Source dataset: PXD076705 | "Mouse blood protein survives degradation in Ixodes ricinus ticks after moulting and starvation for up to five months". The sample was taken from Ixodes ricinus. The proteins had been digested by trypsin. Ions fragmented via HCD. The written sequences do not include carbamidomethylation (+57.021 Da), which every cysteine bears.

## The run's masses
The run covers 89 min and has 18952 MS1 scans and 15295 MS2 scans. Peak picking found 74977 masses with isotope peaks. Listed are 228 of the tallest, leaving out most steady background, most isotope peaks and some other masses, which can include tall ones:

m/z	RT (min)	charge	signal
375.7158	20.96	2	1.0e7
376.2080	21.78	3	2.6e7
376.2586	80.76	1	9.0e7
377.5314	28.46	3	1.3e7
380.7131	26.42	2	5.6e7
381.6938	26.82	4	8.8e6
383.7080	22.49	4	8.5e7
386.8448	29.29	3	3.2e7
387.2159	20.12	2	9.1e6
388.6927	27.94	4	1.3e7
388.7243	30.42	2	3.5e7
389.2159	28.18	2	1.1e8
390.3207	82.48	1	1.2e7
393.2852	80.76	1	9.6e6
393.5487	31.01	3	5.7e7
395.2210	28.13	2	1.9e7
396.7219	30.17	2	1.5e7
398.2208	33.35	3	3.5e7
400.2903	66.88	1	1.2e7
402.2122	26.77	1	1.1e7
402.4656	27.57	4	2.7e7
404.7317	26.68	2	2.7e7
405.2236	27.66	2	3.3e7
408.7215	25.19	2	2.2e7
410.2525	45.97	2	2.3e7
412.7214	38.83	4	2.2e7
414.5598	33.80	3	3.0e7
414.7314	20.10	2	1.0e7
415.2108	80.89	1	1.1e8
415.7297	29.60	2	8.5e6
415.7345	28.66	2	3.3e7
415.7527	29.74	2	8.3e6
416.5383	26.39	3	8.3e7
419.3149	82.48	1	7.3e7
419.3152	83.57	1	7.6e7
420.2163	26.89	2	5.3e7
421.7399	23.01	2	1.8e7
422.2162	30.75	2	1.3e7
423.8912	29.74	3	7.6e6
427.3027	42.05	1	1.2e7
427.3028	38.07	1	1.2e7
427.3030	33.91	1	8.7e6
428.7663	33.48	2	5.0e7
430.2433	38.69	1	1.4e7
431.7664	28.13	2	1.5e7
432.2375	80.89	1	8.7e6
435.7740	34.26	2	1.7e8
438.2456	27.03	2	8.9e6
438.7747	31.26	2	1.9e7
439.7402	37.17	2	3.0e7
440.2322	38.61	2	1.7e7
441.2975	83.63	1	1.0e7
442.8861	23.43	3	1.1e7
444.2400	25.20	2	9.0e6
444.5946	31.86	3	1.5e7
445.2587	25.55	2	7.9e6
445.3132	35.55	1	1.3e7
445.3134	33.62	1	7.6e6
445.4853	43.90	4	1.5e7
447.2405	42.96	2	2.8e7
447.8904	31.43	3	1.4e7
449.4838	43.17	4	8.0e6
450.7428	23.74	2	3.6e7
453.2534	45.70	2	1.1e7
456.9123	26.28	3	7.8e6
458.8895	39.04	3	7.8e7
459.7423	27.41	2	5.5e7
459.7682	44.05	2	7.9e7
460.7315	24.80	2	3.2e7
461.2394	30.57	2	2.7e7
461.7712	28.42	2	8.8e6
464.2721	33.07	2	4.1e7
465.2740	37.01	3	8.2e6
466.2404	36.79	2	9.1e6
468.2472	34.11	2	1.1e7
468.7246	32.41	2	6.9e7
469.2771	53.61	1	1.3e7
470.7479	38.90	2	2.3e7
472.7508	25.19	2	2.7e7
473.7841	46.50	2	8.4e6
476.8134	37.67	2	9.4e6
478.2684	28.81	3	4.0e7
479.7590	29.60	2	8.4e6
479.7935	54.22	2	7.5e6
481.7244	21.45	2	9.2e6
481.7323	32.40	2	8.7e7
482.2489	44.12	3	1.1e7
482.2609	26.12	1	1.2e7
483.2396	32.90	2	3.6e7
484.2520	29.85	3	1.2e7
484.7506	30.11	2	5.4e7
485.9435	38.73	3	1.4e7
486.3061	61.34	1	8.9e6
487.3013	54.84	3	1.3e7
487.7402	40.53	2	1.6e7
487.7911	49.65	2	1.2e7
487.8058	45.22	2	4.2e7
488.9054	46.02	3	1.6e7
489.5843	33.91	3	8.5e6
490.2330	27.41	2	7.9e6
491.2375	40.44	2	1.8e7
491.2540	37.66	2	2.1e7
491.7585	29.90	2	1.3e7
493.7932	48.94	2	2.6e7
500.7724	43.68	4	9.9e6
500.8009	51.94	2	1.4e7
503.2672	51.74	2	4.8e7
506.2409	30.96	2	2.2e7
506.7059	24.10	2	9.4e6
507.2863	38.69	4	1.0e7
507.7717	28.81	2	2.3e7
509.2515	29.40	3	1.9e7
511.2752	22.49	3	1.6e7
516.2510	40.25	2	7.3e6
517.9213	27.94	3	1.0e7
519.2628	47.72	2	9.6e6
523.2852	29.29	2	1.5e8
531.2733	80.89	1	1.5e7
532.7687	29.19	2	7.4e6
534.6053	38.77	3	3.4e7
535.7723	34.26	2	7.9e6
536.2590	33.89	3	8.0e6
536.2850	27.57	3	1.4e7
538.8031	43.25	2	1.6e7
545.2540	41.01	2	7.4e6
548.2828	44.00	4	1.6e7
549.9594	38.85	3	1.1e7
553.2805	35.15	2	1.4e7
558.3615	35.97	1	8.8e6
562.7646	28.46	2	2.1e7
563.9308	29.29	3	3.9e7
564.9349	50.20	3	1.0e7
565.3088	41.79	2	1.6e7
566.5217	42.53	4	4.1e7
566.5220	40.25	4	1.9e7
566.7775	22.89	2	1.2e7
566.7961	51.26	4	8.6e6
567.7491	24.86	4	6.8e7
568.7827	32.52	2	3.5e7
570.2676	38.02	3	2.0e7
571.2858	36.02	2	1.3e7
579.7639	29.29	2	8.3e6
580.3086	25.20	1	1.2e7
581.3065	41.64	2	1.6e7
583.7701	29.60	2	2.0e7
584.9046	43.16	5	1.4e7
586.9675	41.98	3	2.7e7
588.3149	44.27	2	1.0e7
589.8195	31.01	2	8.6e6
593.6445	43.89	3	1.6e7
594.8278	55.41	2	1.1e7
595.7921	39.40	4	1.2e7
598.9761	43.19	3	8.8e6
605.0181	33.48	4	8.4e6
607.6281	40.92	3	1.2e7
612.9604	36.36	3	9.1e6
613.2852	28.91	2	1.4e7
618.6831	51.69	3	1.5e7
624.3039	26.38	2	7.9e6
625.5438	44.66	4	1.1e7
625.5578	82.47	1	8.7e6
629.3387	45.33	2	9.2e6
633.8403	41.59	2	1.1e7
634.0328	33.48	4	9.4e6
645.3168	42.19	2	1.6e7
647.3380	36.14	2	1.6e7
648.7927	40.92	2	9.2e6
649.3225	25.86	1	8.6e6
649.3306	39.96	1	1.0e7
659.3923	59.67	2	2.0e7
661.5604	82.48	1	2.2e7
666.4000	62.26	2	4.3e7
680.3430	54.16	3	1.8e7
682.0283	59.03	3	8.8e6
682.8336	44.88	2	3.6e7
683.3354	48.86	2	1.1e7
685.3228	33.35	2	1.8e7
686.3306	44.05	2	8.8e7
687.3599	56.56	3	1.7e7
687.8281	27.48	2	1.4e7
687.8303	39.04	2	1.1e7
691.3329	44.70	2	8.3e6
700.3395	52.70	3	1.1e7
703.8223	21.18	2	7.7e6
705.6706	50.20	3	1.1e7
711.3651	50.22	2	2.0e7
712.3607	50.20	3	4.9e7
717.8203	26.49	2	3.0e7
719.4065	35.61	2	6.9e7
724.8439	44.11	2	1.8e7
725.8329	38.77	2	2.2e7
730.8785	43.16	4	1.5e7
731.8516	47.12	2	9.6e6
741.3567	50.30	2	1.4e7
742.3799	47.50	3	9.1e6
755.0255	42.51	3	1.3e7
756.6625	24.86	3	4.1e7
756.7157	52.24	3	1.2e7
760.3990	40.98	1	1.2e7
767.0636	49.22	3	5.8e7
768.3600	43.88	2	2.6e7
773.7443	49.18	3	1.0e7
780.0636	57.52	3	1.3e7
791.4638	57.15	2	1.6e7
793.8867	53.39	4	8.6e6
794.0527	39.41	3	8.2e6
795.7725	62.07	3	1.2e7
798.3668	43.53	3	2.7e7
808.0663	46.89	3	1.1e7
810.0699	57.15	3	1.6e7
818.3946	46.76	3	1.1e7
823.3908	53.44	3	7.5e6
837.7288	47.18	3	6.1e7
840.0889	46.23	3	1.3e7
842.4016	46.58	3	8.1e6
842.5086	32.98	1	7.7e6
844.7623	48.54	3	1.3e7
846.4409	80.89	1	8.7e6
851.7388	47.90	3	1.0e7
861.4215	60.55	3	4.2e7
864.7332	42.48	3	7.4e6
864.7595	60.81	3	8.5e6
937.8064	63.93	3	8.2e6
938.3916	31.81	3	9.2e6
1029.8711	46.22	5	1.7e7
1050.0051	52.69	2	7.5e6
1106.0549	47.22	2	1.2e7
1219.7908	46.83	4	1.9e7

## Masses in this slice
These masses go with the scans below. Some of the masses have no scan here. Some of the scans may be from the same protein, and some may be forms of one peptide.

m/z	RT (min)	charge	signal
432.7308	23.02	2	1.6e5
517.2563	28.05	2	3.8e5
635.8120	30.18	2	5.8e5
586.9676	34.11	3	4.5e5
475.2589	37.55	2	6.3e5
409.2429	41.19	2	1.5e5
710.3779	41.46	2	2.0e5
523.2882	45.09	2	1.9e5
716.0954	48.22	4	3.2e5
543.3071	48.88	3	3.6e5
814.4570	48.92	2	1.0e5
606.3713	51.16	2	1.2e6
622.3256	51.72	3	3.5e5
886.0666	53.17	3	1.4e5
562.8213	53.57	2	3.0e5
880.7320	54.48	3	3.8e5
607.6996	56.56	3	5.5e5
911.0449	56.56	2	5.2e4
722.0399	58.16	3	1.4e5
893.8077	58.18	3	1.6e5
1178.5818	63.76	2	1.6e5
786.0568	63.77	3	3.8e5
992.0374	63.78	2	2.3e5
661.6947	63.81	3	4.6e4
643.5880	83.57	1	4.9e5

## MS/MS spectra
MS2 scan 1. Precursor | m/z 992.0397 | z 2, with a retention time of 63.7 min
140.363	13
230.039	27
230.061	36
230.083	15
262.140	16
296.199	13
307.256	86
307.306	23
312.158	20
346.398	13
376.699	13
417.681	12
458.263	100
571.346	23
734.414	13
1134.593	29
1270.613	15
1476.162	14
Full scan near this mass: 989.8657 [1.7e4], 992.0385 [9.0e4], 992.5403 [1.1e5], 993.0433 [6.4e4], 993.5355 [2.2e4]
Proposed peptide: LSLSTSFLGTELYLPVDK [90%]
Source protein: Putative vitellogenin 2 (A0A147BKD0)
Labelled peaks:
262.140,y2
458.263,y4
571.346,y5
734.414,y6
1134.593,y10
296.199,b3-H2O
312.158,internal PVD

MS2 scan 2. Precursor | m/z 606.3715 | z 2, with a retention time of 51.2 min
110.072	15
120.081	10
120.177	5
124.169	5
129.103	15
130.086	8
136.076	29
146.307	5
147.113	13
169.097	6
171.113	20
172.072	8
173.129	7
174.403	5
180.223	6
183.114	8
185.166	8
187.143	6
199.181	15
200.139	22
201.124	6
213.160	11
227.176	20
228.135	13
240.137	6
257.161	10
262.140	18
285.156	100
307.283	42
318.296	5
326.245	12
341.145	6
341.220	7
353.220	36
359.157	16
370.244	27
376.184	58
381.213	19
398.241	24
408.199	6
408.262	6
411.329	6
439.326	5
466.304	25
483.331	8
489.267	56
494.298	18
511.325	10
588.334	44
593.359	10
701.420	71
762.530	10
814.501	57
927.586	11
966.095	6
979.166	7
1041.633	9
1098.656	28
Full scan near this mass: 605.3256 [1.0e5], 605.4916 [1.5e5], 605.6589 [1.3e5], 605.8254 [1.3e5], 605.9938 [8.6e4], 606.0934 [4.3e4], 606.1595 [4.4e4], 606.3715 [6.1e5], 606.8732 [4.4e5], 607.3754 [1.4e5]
Proposed peptide: IGNLLLVINDK [99%]
Source protein: Aspartate aminotransferase (A0A0K8RKI9)
Labelled peaks:
147.113,y1
262.140,y2
376.184,y3
489.267,y4
588.334,y5
701.420,y6
814.501,y7
927.586,y8
1041.633,y9
1098.656,y10
171.113,b2
285.156,b3
398.241,b4
511.325,b5
129.103,y1-H2O
130.086,y1-NH3
359.157,y3-NH3
381.213,b4-NH3
494.298,b5-NH3
257.161,a3
370.244,a4
483.331,a5
172.072,internal GN
185.166,internal LV-CO
199.181,internal LL-CO
200.139,internal NL-CO
213.160,internal LV
227.176,internal LL
228.135,internal NL
326.245,internal LLV
341.220,internal NLL
439.326,internal LLLV

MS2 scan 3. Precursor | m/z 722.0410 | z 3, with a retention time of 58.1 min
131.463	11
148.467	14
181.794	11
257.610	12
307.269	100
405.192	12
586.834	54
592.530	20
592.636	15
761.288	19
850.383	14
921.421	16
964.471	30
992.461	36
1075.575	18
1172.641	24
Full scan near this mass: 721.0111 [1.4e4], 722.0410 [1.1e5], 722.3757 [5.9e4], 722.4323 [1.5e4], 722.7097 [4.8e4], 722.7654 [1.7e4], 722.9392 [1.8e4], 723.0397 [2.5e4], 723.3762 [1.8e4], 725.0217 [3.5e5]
Proposed peptide: TRFACVDAAPPVEIFALMR [60%]
Source protein: Aspartate aminotransferase (A0A0K8RKI9), if the peptide is right
Labelled peaks:
1172.641,y10
586.834,y10++
850.383,b7
921.421,b8
992.461,b9

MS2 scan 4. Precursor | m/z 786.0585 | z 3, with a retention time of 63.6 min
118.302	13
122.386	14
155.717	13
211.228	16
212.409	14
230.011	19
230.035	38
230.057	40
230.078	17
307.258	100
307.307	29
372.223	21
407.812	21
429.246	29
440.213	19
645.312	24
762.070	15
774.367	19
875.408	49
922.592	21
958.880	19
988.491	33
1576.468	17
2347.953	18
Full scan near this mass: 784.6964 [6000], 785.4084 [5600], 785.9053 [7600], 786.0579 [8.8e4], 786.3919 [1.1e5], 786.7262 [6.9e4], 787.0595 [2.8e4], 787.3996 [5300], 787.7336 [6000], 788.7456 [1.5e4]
Proposed peptide: EQSLYFTSVVDVLTEESGPQK [90%]
Source protein: Putative vitellogenin 2 (A0A147BKD0)
Labelled peaks:
372.223,y3
429.246,y4
645.312,y6
774.367,y7
875.408,y8
988.491,y9
440.213,b4-H2O

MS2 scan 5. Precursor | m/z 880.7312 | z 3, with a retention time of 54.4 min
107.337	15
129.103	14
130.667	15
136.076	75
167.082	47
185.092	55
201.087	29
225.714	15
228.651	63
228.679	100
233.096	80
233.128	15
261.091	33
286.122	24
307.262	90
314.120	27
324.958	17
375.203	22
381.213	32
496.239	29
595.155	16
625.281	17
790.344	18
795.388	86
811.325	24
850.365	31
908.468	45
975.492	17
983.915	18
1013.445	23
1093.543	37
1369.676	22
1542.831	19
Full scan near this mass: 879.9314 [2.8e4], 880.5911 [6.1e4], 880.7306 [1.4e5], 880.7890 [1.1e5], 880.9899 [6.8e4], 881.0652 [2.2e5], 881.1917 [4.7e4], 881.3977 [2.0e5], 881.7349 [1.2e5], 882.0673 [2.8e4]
Proposed peptide: EMAEDDSLNHEYLGQLGLEDFSK [90%]
Source protein: Aspartate aminotransferase (A0A0K8RKI9)
Labelled peaks:
381.213,y3
496.239,y4
625.281,y5
795.388,y7
908.468,y8
1093.543,y10
1369.676,y12
975.492,y17++
261.091,b2
129.103,y1-H2O
314.120,b3-H2O
233.096,a2
201.087,internal AE
136.076,Imm-Y

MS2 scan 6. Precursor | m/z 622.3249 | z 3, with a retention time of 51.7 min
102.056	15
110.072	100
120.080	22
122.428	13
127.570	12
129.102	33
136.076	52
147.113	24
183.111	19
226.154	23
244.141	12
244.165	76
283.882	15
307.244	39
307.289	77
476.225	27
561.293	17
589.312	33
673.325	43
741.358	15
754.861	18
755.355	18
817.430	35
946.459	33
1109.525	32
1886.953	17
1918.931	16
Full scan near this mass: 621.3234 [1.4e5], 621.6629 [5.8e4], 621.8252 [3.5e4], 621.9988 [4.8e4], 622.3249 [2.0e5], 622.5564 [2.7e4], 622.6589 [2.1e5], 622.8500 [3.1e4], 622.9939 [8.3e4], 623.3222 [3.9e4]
Proposed peptide: [Gln->pyro-Glu]-QVQHLVEEYHVYLPK [99%]
Source protein: Aspartate aminotransferase (A0A0K8RKI9)
Labelled peaks:
147.113,y1
244.165,y2
476.225,b4
589.312,b5
817.430,b7
946.459,b8
1109.525,b9
673.325,b11++
754.861,b12++
129.102,y1-H2O
226.154,y2-H2O
183.111,a2
102.056,Imm-E
110.072,Imm-H
136.076,Imm-Y

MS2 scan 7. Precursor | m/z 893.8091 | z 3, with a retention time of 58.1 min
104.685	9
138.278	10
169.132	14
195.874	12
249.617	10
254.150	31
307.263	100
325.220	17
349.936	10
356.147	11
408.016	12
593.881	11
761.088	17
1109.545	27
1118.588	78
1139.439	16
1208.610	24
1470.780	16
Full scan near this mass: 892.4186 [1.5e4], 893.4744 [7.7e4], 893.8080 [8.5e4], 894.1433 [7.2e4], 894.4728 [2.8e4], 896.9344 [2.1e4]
Proposed peptide: LVDHSVESLEVPVGVPEEVVNLYR as its M+1 isotope [60%]
Source protein: Putative vitellogenin 2 (A0A147BKD0), if the peptide is right
Labelled peaks:
1118.588,y9
1470.780,y13
1109.545,b10
1208.610,b11
254.150,internal PVG
356.147,internal PEE

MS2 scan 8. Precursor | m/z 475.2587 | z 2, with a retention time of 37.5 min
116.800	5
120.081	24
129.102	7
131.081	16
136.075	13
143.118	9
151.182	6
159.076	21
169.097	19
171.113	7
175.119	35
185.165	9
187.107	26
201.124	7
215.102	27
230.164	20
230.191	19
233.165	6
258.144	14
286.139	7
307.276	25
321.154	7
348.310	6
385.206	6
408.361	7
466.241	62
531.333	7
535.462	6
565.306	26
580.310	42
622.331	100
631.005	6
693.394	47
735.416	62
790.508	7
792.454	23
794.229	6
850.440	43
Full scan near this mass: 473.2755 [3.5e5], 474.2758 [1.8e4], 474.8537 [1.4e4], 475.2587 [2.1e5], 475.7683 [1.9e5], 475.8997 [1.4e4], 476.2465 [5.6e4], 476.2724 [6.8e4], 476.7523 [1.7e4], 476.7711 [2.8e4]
Proposed peptide: VDLGVGAYR [99%]
Source protein: Aspartate aminotransferase (A0A0K8RKI9)
Labelled peaks:
175.119,y1
466.241,y4
565.306,y5
622.331,y6
735.416,y7
850.440,y8
215.102,b2
385.206,b4
321.154,y2-NH3
187.107,a2
143.118,internal LG-CO
171.113,internal LG
286.139,internal DLG
136.075,Imm-Y

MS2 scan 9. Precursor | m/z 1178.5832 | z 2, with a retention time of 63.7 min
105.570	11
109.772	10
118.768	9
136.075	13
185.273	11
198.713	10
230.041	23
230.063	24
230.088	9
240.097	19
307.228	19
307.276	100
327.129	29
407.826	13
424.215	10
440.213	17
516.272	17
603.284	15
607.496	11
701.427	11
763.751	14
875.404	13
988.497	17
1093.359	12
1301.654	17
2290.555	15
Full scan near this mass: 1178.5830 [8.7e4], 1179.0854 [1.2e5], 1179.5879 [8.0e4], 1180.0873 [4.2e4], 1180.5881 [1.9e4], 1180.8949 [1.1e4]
Proposed peptide: EQSLYFTSVVDVLTEESGPQK [60%]
Source protein: Putative vitellogenin 2 (A0A147BKD0), if the peptide is right
Labelled peaks:
516.272,y5
875.404,y8
988.497,y9
1301.654,y12
240.097,b2-H2O
327.129,b3-H2O
440.213,b4-H2O
603.284,b5-H2O
136.075,Imm-Y

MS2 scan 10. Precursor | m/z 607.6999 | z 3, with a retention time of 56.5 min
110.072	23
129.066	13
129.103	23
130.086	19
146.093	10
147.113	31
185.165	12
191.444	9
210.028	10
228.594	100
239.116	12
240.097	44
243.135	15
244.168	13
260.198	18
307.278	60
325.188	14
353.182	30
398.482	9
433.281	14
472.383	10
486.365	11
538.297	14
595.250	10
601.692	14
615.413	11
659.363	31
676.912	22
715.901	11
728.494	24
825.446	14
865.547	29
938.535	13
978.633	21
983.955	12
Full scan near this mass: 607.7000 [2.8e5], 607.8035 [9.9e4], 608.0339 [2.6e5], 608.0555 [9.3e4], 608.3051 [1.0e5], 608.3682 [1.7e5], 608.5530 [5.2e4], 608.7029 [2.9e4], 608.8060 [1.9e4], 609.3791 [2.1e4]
Proposed peptide: QQLVSTSVLHLELLLK [99%]
Source protein: Putative vitellogenin 2 (A0A147BKD0)
Labelled peaks:
147.113,y1
260.198,y2
486.365,y4
615.413,y5
728.494,y6
865.547,y7
433.281,y7++
978.633,y8
676.912,y12++
129.103,y1-H2O
130.086,y1-NH3
239.116,b2-H2O
240.097,b2-NH3
353.182,b3-NH3
538.297,b5-H2O
825.446,b8-H2O
938.535,b9-H2O
659.363,b12-H2O++
715.901,b13-H2O++
601.692,precursor-H2O+++
243.135,internal LE
110.072,Imm-H

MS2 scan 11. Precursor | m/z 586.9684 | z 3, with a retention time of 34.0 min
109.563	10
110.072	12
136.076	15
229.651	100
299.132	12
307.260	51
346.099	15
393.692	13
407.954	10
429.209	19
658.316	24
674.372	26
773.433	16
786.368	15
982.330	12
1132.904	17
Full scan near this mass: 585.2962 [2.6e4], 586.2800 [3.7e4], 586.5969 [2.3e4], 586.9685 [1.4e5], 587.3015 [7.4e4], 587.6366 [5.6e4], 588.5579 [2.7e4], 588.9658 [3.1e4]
Proposed peptide: SRPSTEQAEVVAEEVK [90%]
Source protein: Putative secreted protein (V5HM32)
Labelled peaks:
674.372,y6
773.433,y7
658.316,b6
786.368,b7
393.692,b7++
429.209,b8++

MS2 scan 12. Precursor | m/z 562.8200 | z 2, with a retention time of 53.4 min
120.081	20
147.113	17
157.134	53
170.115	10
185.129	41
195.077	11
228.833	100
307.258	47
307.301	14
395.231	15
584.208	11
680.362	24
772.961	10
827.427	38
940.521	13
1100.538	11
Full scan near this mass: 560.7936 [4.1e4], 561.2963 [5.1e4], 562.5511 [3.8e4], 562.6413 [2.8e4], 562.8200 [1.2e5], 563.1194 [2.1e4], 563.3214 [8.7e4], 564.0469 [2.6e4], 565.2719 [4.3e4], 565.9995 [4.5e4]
Proposed peptide: ALLFGVEFTK [99%]
Source protein: Putative vitellogenin 2 (A0A147BKD0)
Labelled peaks:
147.113,y1
395.231,y3
680.362,y6
827.427,y7
940.521,y8
185.129,b2
157.134,a2
120.081,Imm-F

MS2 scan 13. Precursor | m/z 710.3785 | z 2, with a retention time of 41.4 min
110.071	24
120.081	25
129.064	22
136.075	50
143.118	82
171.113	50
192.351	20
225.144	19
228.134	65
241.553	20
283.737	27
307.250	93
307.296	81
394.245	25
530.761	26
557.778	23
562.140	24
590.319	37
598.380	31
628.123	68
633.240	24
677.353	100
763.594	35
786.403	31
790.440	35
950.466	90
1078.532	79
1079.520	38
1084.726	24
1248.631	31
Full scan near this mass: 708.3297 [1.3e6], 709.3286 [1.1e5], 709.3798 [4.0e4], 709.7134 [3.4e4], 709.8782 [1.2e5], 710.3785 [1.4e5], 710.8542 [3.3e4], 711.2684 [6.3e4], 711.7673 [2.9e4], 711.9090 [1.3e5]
Proposed peptide: AVGIQCLSGTGSLR as its M+1 isotope [99%]
Source protein: Aspartate aminotransferase (A0A0K8RKI9)
Labelled peaks:
590.319,y6
677.353,y7
790.440,y8
950.466,y9
1078.532,y10
1248.631,y12
171.113,b2
228.134,b3
530.761,y10-H2O++
143.118,a2

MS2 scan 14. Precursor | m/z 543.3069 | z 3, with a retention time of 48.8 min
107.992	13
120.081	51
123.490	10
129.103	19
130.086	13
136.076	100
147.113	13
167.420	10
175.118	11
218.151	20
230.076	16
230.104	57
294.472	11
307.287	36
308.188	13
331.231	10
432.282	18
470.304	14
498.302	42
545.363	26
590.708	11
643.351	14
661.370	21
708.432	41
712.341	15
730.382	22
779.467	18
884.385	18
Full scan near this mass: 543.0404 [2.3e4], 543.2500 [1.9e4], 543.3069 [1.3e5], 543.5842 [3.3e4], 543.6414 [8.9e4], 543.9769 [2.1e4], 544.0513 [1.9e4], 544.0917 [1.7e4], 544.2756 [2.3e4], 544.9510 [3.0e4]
Proposed peptide: DRLLYSTAYLTLAK [99%]
Source protein: Putative vitellogenin 2 (A0A147BKD0)
Labelled peaks:
147.113,y1
218.151,y2
331.231,y3
432.282,y4
545.363,y5
708.432,y6
779.467,y7
498.302,b4
661.370,b5
129.103,y1-H2O
130.086,y1-NH3
643.351,b5-H2O
730.382,b6-H2O
136.076,Imm-Y

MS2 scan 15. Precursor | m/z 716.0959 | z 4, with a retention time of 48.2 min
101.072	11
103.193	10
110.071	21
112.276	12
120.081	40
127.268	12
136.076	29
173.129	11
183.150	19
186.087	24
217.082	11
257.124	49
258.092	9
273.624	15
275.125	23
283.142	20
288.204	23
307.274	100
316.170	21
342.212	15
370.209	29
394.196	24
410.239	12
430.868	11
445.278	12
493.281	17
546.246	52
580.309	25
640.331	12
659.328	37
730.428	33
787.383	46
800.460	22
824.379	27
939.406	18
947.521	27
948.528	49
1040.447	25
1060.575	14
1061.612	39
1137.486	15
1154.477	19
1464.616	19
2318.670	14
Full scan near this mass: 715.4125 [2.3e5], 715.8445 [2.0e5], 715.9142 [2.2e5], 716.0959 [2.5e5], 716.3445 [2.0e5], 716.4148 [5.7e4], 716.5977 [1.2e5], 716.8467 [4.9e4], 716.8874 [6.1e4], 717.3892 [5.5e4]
Proposed peptide: HHAAEIQPLAQTVYFNTDEDYELR as its M+1 isotope [90%]
Source protein: Putative vitellogenin 2 (A0A147BKD0)
Labelled peaks:
288.204,y2
580.309,y4
824.379,y6
939.406,y7
1040.447,y8
1464.616,y11
275.125,b2
546.246,b5
273.624,b5++
659.328,b6
787.383,b7
394.196,b7++
640.331,b12-H2O++
217.082,internal TD
410.239,internal QPLA
101.072,Imm-Q
110.071,Imm-H
120.081,Imm-F
136.076,Imm-Y

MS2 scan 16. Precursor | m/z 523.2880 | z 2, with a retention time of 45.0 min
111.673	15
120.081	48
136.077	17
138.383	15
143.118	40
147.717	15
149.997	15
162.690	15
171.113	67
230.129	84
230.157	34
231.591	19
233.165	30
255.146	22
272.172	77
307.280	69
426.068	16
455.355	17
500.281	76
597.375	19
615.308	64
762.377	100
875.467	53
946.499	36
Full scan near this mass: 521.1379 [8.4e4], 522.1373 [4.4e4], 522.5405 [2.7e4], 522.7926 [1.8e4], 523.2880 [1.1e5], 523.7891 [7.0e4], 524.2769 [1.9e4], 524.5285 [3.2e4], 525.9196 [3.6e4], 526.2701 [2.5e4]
Proposed peptide: VALFDVEPR [99%]
Source protein: Putative 3-hydroxyacyl-coa dehydrogenase (A0A6B0V837)
Labelled peaks:
272.172,y2
500.281,y4
615.308,y5
762.377,y6
875.467,y7
946.499,y8
171.113,b2
255.146,y2-NH3
143.118,a2
120.081,Imm-F

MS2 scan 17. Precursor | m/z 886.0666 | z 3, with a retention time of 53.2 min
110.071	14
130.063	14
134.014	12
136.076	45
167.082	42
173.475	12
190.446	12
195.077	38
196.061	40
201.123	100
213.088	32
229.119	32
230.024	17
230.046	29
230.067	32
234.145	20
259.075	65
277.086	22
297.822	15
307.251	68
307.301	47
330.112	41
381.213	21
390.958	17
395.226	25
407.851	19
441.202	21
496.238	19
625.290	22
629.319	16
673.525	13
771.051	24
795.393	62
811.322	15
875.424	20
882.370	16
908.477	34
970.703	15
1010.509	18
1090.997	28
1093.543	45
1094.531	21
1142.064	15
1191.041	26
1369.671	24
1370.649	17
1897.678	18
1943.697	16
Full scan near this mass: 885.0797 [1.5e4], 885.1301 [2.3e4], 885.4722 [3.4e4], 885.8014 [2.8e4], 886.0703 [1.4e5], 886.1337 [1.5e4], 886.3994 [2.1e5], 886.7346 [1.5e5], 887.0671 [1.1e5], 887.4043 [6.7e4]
Against scan 5, this peptide measures about 16.01 Da heavier. Recurring here: scan 5's y3, y4, y5, y7, y8 and y10.
Proposed peptide: EM[Oxidation]AEDDSLNHEYLGQLGLEDFSK [90%]
Source protein: Aspartate aminotransferase (A0A0K8RKI9)
Labelled peaks:
234.145,y2
381.213,y3
496.238,y4
625.290,y5
795.393,y7
908.477,y8
1093.543,y10
875.424,y15++
277.086,b2
213.088,b2-CH4SO
259.075,b2-H2O
330.112,b3-H2O
110.071,Imm-H
136.076,Imm-Y

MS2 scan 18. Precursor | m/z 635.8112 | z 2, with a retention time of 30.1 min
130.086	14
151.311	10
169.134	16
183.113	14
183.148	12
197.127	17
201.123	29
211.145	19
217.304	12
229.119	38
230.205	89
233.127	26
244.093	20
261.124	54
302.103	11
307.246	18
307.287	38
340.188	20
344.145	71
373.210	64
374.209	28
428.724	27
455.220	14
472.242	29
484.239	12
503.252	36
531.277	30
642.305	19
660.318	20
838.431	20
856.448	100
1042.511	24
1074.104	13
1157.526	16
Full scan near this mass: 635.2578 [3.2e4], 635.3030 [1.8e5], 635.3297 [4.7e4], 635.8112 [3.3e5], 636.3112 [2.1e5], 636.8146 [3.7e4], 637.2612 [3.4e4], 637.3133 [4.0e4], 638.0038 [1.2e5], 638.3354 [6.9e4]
Proposed peptide: LDDAPVEGTPEK [99%]
Source protein: Putative secreted protein (V5HM32)
Labelled peaks:
373.210,y3
531.277,y5
660.318,y6
856.448,y8
428.724,y8++
1042.511,y10
1157.526,y11
229.119,b2
344.145,b3
130.086,y1-NH3
642.305,y6-H2O
838.431,y8-H2O
201.123,a2
169.134,internal PV-CO
197.127,internal PV
484.239,internal PVEGT

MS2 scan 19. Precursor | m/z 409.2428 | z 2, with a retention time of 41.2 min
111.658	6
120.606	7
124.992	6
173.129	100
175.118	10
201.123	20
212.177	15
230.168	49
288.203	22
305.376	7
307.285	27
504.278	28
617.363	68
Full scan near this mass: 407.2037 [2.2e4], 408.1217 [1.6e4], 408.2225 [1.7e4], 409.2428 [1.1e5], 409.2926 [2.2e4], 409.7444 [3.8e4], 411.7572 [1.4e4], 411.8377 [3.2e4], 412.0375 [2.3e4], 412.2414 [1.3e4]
Proposed peptide: SLLSELR [50%] or SILSEIR [50%]
Leucine and isoleucine cannot be told apart here.
Source protein: Putative apoptotic process (A0A147BS04)
Labelled peaks for the first candidate:
175.118,y1
288.203,y2
504.278,y4
617.363,y5
201.123,b2
173.129,a2

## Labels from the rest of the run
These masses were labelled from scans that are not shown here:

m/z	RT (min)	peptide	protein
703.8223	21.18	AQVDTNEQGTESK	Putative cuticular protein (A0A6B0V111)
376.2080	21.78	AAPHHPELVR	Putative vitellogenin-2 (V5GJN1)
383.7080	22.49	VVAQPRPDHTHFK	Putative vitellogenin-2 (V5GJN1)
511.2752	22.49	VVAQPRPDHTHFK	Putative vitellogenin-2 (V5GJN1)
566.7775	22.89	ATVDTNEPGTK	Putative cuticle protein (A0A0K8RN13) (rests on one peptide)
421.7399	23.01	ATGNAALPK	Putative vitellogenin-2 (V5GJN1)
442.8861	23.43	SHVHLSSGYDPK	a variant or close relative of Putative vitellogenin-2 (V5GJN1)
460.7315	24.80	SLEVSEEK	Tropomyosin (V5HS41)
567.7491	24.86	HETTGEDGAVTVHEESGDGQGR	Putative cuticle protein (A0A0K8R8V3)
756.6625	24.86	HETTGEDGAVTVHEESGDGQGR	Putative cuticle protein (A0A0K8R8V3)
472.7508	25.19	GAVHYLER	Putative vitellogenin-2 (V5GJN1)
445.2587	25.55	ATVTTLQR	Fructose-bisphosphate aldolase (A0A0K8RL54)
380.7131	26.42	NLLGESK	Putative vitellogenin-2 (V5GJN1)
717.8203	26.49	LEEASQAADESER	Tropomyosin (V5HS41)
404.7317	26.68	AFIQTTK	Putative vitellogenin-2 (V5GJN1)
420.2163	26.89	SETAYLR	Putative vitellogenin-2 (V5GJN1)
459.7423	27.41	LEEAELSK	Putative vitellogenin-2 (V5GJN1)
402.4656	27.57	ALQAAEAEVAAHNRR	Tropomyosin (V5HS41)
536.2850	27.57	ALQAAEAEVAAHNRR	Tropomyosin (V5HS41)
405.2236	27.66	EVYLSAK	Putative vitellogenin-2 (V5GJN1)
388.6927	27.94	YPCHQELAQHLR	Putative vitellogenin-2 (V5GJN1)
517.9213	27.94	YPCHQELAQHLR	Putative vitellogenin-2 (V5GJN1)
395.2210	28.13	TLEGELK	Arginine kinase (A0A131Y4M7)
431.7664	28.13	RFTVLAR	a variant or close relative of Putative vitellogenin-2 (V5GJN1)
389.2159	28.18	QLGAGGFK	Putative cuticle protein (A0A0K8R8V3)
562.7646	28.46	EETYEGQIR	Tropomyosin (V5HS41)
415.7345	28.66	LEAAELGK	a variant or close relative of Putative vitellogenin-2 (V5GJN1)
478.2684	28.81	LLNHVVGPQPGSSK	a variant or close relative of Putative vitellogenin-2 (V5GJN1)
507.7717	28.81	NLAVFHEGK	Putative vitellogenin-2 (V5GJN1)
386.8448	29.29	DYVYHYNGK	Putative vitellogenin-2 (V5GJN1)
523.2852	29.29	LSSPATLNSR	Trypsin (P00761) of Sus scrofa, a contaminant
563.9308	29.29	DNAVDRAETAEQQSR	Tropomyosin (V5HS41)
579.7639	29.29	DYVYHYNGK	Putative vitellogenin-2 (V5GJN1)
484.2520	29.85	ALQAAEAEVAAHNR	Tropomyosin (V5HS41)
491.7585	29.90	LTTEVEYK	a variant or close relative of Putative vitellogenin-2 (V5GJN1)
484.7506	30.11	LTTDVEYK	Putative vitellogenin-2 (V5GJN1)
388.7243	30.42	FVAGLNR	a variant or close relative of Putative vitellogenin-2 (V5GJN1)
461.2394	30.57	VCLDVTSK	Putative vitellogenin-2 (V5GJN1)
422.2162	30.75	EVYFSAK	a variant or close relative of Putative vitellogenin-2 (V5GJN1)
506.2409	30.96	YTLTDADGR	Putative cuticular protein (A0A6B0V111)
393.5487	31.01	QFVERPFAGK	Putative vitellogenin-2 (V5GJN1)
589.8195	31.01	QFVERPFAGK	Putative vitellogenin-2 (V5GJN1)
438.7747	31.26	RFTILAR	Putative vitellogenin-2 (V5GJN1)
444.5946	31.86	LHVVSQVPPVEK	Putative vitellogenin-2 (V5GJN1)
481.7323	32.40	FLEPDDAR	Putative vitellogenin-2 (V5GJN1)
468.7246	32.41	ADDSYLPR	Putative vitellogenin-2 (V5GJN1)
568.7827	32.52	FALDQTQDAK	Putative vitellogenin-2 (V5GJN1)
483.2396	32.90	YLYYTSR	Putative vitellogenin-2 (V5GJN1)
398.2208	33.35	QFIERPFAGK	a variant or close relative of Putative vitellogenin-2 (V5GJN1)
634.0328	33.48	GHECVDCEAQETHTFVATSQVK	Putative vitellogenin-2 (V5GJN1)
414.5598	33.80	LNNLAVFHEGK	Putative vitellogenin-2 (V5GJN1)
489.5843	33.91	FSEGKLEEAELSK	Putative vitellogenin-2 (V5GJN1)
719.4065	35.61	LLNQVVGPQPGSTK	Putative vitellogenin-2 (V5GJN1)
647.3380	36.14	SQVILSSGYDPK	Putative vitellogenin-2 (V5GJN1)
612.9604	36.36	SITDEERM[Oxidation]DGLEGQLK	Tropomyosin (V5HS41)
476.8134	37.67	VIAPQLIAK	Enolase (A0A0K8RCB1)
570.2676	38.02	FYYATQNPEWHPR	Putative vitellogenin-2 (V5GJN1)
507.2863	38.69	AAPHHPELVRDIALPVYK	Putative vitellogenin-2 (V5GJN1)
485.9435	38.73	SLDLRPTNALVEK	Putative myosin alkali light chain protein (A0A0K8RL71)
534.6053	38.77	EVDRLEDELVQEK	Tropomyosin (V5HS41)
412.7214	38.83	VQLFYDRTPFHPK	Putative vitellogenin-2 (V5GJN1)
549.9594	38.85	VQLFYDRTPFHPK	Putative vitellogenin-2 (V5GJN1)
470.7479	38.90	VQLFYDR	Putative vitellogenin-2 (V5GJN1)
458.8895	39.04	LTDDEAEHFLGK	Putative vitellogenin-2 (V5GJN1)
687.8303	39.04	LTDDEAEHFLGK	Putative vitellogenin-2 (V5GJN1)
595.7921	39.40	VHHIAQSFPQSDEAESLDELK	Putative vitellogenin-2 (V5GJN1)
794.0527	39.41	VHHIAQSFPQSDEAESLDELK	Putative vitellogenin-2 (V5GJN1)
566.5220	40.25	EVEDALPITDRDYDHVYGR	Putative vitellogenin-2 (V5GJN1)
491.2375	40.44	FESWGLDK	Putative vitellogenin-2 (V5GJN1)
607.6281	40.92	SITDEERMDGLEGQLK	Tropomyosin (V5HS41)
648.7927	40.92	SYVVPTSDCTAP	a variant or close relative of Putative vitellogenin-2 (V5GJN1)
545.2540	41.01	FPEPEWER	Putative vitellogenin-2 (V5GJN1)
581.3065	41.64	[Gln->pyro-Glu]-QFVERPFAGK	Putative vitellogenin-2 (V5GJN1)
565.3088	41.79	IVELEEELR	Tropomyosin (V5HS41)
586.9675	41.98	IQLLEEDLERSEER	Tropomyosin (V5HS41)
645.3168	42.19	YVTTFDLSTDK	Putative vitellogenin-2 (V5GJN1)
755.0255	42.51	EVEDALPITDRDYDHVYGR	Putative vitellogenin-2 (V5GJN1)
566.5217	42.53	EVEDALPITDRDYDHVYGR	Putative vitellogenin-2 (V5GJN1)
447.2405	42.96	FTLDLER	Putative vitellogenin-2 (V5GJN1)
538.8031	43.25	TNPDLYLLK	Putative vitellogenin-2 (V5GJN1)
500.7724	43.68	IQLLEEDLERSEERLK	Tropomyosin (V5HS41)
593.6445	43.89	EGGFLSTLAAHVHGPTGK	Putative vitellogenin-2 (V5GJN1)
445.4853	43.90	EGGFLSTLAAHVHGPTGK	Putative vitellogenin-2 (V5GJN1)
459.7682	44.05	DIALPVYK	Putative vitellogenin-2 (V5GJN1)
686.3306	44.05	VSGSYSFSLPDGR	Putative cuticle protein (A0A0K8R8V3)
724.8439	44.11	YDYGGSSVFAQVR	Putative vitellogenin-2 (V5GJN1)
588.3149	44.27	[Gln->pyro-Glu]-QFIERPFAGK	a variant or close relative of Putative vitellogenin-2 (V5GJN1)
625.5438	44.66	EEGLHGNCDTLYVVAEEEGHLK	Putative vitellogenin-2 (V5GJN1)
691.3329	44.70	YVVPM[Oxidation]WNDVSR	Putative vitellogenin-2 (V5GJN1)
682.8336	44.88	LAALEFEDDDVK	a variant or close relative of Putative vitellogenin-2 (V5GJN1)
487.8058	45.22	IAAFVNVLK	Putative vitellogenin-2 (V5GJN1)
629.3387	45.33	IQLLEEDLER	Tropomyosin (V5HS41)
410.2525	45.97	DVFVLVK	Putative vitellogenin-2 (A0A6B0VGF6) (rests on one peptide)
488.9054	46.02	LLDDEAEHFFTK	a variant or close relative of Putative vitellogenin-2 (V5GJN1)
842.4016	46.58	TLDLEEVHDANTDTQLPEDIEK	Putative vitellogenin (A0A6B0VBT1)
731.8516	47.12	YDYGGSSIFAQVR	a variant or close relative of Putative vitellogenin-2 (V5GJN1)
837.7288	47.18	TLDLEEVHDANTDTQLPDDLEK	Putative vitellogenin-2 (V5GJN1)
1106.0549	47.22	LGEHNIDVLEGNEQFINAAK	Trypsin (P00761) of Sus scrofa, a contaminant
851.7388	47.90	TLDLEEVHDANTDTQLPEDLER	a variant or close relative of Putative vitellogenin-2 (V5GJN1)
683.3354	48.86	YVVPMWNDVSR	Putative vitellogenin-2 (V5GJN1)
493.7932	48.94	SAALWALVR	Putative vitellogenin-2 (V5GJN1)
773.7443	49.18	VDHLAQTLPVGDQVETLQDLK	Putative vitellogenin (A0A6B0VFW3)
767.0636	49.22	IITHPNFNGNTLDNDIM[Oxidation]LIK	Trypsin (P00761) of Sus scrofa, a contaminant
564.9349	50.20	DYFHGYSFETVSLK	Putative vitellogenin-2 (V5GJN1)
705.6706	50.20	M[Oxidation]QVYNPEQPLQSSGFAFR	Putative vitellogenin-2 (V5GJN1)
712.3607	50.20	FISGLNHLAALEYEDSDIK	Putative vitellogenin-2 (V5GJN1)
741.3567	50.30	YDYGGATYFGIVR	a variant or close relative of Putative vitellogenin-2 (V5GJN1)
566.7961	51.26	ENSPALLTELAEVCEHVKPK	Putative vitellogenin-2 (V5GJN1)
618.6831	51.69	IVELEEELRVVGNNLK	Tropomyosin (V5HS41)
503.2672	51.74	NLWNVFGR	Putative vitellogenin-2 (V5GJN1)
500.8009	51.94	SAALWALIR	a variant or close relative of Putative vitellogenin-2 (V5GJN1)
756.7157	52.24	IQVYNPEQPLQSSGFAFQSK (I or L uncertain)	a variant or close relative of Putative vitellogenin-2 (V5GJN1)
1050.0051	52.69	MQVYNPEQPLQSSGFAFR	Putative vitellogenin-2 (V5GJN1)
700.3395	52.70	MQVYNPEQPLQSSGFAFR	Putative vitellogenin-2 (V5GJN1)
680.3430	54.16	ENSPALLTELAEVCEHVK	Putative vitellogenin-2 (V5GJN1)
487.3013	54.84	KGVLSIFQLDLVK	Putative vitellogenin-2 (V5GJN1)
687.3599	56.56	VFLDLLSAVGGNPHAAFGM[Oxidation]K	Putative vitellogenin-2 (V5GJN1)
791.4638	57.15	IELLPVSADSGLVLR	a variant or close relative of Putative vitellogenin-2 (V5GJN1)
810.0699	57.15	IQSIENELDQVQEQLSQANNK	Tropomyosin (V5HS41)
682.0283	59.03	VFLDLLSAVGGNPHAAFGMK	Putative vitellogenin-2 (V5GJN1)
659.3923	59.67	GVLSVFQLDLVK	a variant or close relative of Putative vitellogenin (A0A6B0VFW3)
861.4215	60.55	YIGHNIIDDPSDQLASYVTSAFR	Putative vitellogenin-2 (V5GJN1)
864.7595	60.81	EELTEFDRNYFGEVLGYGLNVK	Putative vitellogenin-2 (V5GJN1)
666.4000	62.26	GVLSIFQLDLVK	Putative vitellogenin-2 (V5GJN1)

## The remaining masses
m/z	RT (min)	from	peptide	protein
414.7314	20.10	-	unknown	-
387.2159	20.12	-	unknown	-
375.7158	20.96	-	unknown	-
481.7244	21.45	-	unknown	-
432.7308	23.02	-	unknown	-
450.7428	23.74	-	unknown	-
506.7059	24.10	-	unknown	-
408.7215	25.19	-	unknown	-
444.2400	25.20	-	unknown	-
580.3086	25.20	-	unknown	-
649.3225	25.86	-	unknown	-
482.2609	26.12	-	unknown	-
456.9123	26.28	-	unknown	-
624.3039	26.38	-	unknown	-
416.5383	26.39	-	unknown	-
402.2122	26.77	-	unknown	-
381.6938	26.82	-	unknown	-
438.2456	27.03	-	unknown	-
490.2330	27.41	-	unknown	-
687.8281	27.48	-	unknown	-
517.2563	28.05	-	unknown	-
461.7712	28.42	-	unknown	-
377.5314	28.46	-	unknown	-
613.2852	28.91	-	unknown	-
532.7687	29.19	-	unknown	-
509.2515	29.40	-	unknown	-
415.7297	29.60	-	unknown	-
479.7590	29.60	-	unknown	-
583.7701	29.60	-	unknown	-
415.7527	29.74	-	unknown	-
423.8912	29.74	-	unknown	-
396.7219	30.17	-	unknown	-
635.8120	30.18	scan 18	LDDAPVEGTPEK	Putative secreted protein (V5HM32)
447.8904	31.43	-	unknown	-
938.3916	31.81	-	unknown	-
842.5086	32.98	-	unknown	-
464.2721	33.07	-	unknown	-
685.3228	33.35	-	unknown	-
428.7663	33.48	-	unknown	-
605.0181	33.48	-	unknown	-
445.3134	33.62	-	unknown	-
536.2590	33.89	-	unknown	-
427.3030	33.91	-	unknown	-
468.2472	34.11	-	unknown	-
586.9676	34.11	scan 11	SRPSTEQAEVVAEEVK	Putative secreted protein (V5HM32)
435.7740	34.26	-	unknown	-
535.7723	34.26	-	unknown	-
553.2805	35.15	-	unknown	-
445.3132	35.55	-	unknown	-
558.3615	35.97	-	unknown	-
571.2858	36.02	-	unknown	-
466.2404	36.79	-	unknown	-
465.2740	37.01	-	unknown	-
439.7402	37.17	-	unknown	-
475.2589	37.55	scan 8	VDLGVGAYR	Aspartate aminotransferase (A0A0K8RKI9)
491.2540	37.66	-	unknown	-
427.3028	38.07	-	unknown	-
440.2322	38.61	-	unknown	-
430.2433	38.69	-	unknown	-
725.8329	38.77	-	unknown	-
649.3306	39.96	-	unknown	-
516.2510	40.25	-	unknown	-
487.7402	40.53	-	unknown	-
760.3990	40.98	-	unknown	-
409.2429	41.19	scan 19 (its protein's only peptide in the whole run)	SLLSELR (I or L uncertain)	Putative apoptotic process (A0A147BS04) (rests on one peptide)
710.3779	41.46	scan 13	AVGIQCLSGTGSLR as its M+1 isotope	Aspartate aminotransferase (A0A0K8RKI9)
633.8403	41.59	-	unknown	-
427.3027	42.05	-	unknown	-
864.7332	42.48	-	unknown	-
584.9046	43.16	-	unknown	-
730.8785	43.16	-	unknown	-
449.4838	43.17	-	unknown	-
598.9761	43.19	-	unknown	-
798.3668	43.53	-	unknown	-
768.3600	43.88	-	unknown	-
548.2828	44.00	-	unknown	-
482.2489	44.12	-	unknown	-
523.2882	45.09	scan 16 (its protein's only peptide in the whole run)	VALFDVEPR	Putative 3-hydroxyacyl-coa dehydrogenase (A0A6B0V837) (rests on one peptide)
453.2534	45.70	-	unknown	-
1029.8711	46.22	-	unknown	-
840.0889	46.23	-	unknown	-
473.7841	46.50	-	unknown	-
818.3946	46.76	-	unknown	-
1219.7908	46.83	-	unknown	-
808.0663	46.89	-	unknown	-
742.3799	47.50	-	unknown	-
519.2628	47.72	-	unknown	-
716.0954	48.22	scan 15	HHAAEIQPLAQTVYFNTDEDYELR as its M+1 isotope	Putative vitellogenin 2 (A0A147BKD0)
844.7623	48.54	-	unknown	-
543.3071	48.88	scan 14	DRLLYSTAYLTLAK	Putative vitellogenin 2 (A0A147BKD0)
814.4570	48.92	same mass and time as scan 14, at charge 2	DRLLYSTAYLTLAK	Putative vitellogenin 2 (A0A147BKD0)
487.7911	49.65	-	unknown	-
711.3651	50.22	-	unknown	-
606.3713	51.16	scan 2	IGNLLLVINDK	Aspartate aminotransferase (A0A0K8RKI9)
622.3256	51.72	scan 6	[Gln->pyro-Glu]-QVQHLVEEYHVYLPK	Aspartate aminotransferase (A0A0K8RKI9)
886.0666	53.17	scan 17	EM[Oxidation]AEDDSLNHEYLGQLGLEDFSK	Aspartate aminotransferase (A0A0K8RKI9)
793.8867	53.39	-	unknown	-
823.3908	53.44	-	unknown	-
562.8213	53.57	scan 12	ALLFGVEFTK	Putative vitellogenin 2 (A0A147BKD0)
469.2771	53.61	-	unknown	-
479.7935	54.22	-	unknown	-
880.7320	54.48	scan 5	EMAEDDSLNHEYLGQLGLEDFSK	Aspartate aminotransferase (A0A0K8RKI9)
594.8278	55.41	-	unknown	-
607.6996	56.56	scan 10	QQLVSTSVLHLELLLK	Putative vitellogenin 2 (A0A147BKD0)
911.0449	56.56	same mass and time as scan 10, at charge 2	QQLVSTSVLHLELLLK	Putative vitellogenin 2 (A0A147BKD0)
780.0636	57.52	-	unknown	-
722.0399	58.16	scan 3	TRFACVDAAPPVEIFALMR (uncertain)	Aspartate aminotransferase (A0A0K8RKI9), if the peptide is right
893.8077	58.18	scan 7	LVDHSVESLEVPVGVPEEVVNLYR as its M+1 isotope (uncertain)	Putative vitellogenin 2 (A0A147BKD0), if the peptide is right
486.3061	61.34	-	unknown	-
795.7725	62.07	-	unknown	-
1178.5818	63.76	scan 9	EQSLYFTSVVDVLTEESGPQK (uncertain)	Putative vitellogenin 2 (A0A147BKD0), if the peptide is right
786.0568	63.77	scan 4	EQSLYFTSVVDVLTEESGPQK	Putative vitellogenin 2 (A0A147BKD0)
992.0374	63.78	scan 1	LSLSTSFLGTELYLPVDK	Putative vitellogenin 2 (A0A147BKD0)
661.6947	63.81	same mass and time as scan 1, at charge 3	LSLSTSFLGTELYLPVDK	Putative vitellogenin 2 (A0A147BKD0)
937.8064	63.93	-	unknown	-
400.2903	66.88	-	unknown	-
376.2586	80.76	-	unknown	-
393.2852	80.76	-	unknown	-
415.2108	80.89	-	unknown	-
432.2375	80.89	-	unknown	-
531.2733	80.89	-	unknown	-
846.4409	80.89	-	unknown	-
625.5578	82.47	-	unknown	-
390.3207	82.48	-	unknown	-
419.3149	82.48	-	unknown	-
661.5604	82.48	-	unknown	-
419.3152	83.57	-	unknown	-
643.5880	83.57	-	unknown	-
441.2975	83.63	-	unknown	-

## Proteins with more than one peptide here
- Scans 1, 4, 10, 12, 14 and 15: 6 peptides of Putative vitellogenin 2 (A0A147BKD0). These scans cover residues 284-299, 486-499, 678-701, 809-818, 897-914 and 1345-1365 of its 1892 residues. Scans 7 and 9 may belong here too.
- Scans 2, 5, 6, 8, 13 and 17: 5 peptides of Aspartate aminotransferase (A0A0K8RKI9). These scans cover residues 31-39, 57-79, 98-111, 260-270 and 362-376 of its 407 residues. Scan 3 may belong here too.
- Scans 11 and 18: 2 peptides of Putative secreted protein (V5HM32). These scans cover residues 6-21 and 99-110 of its 132 residues.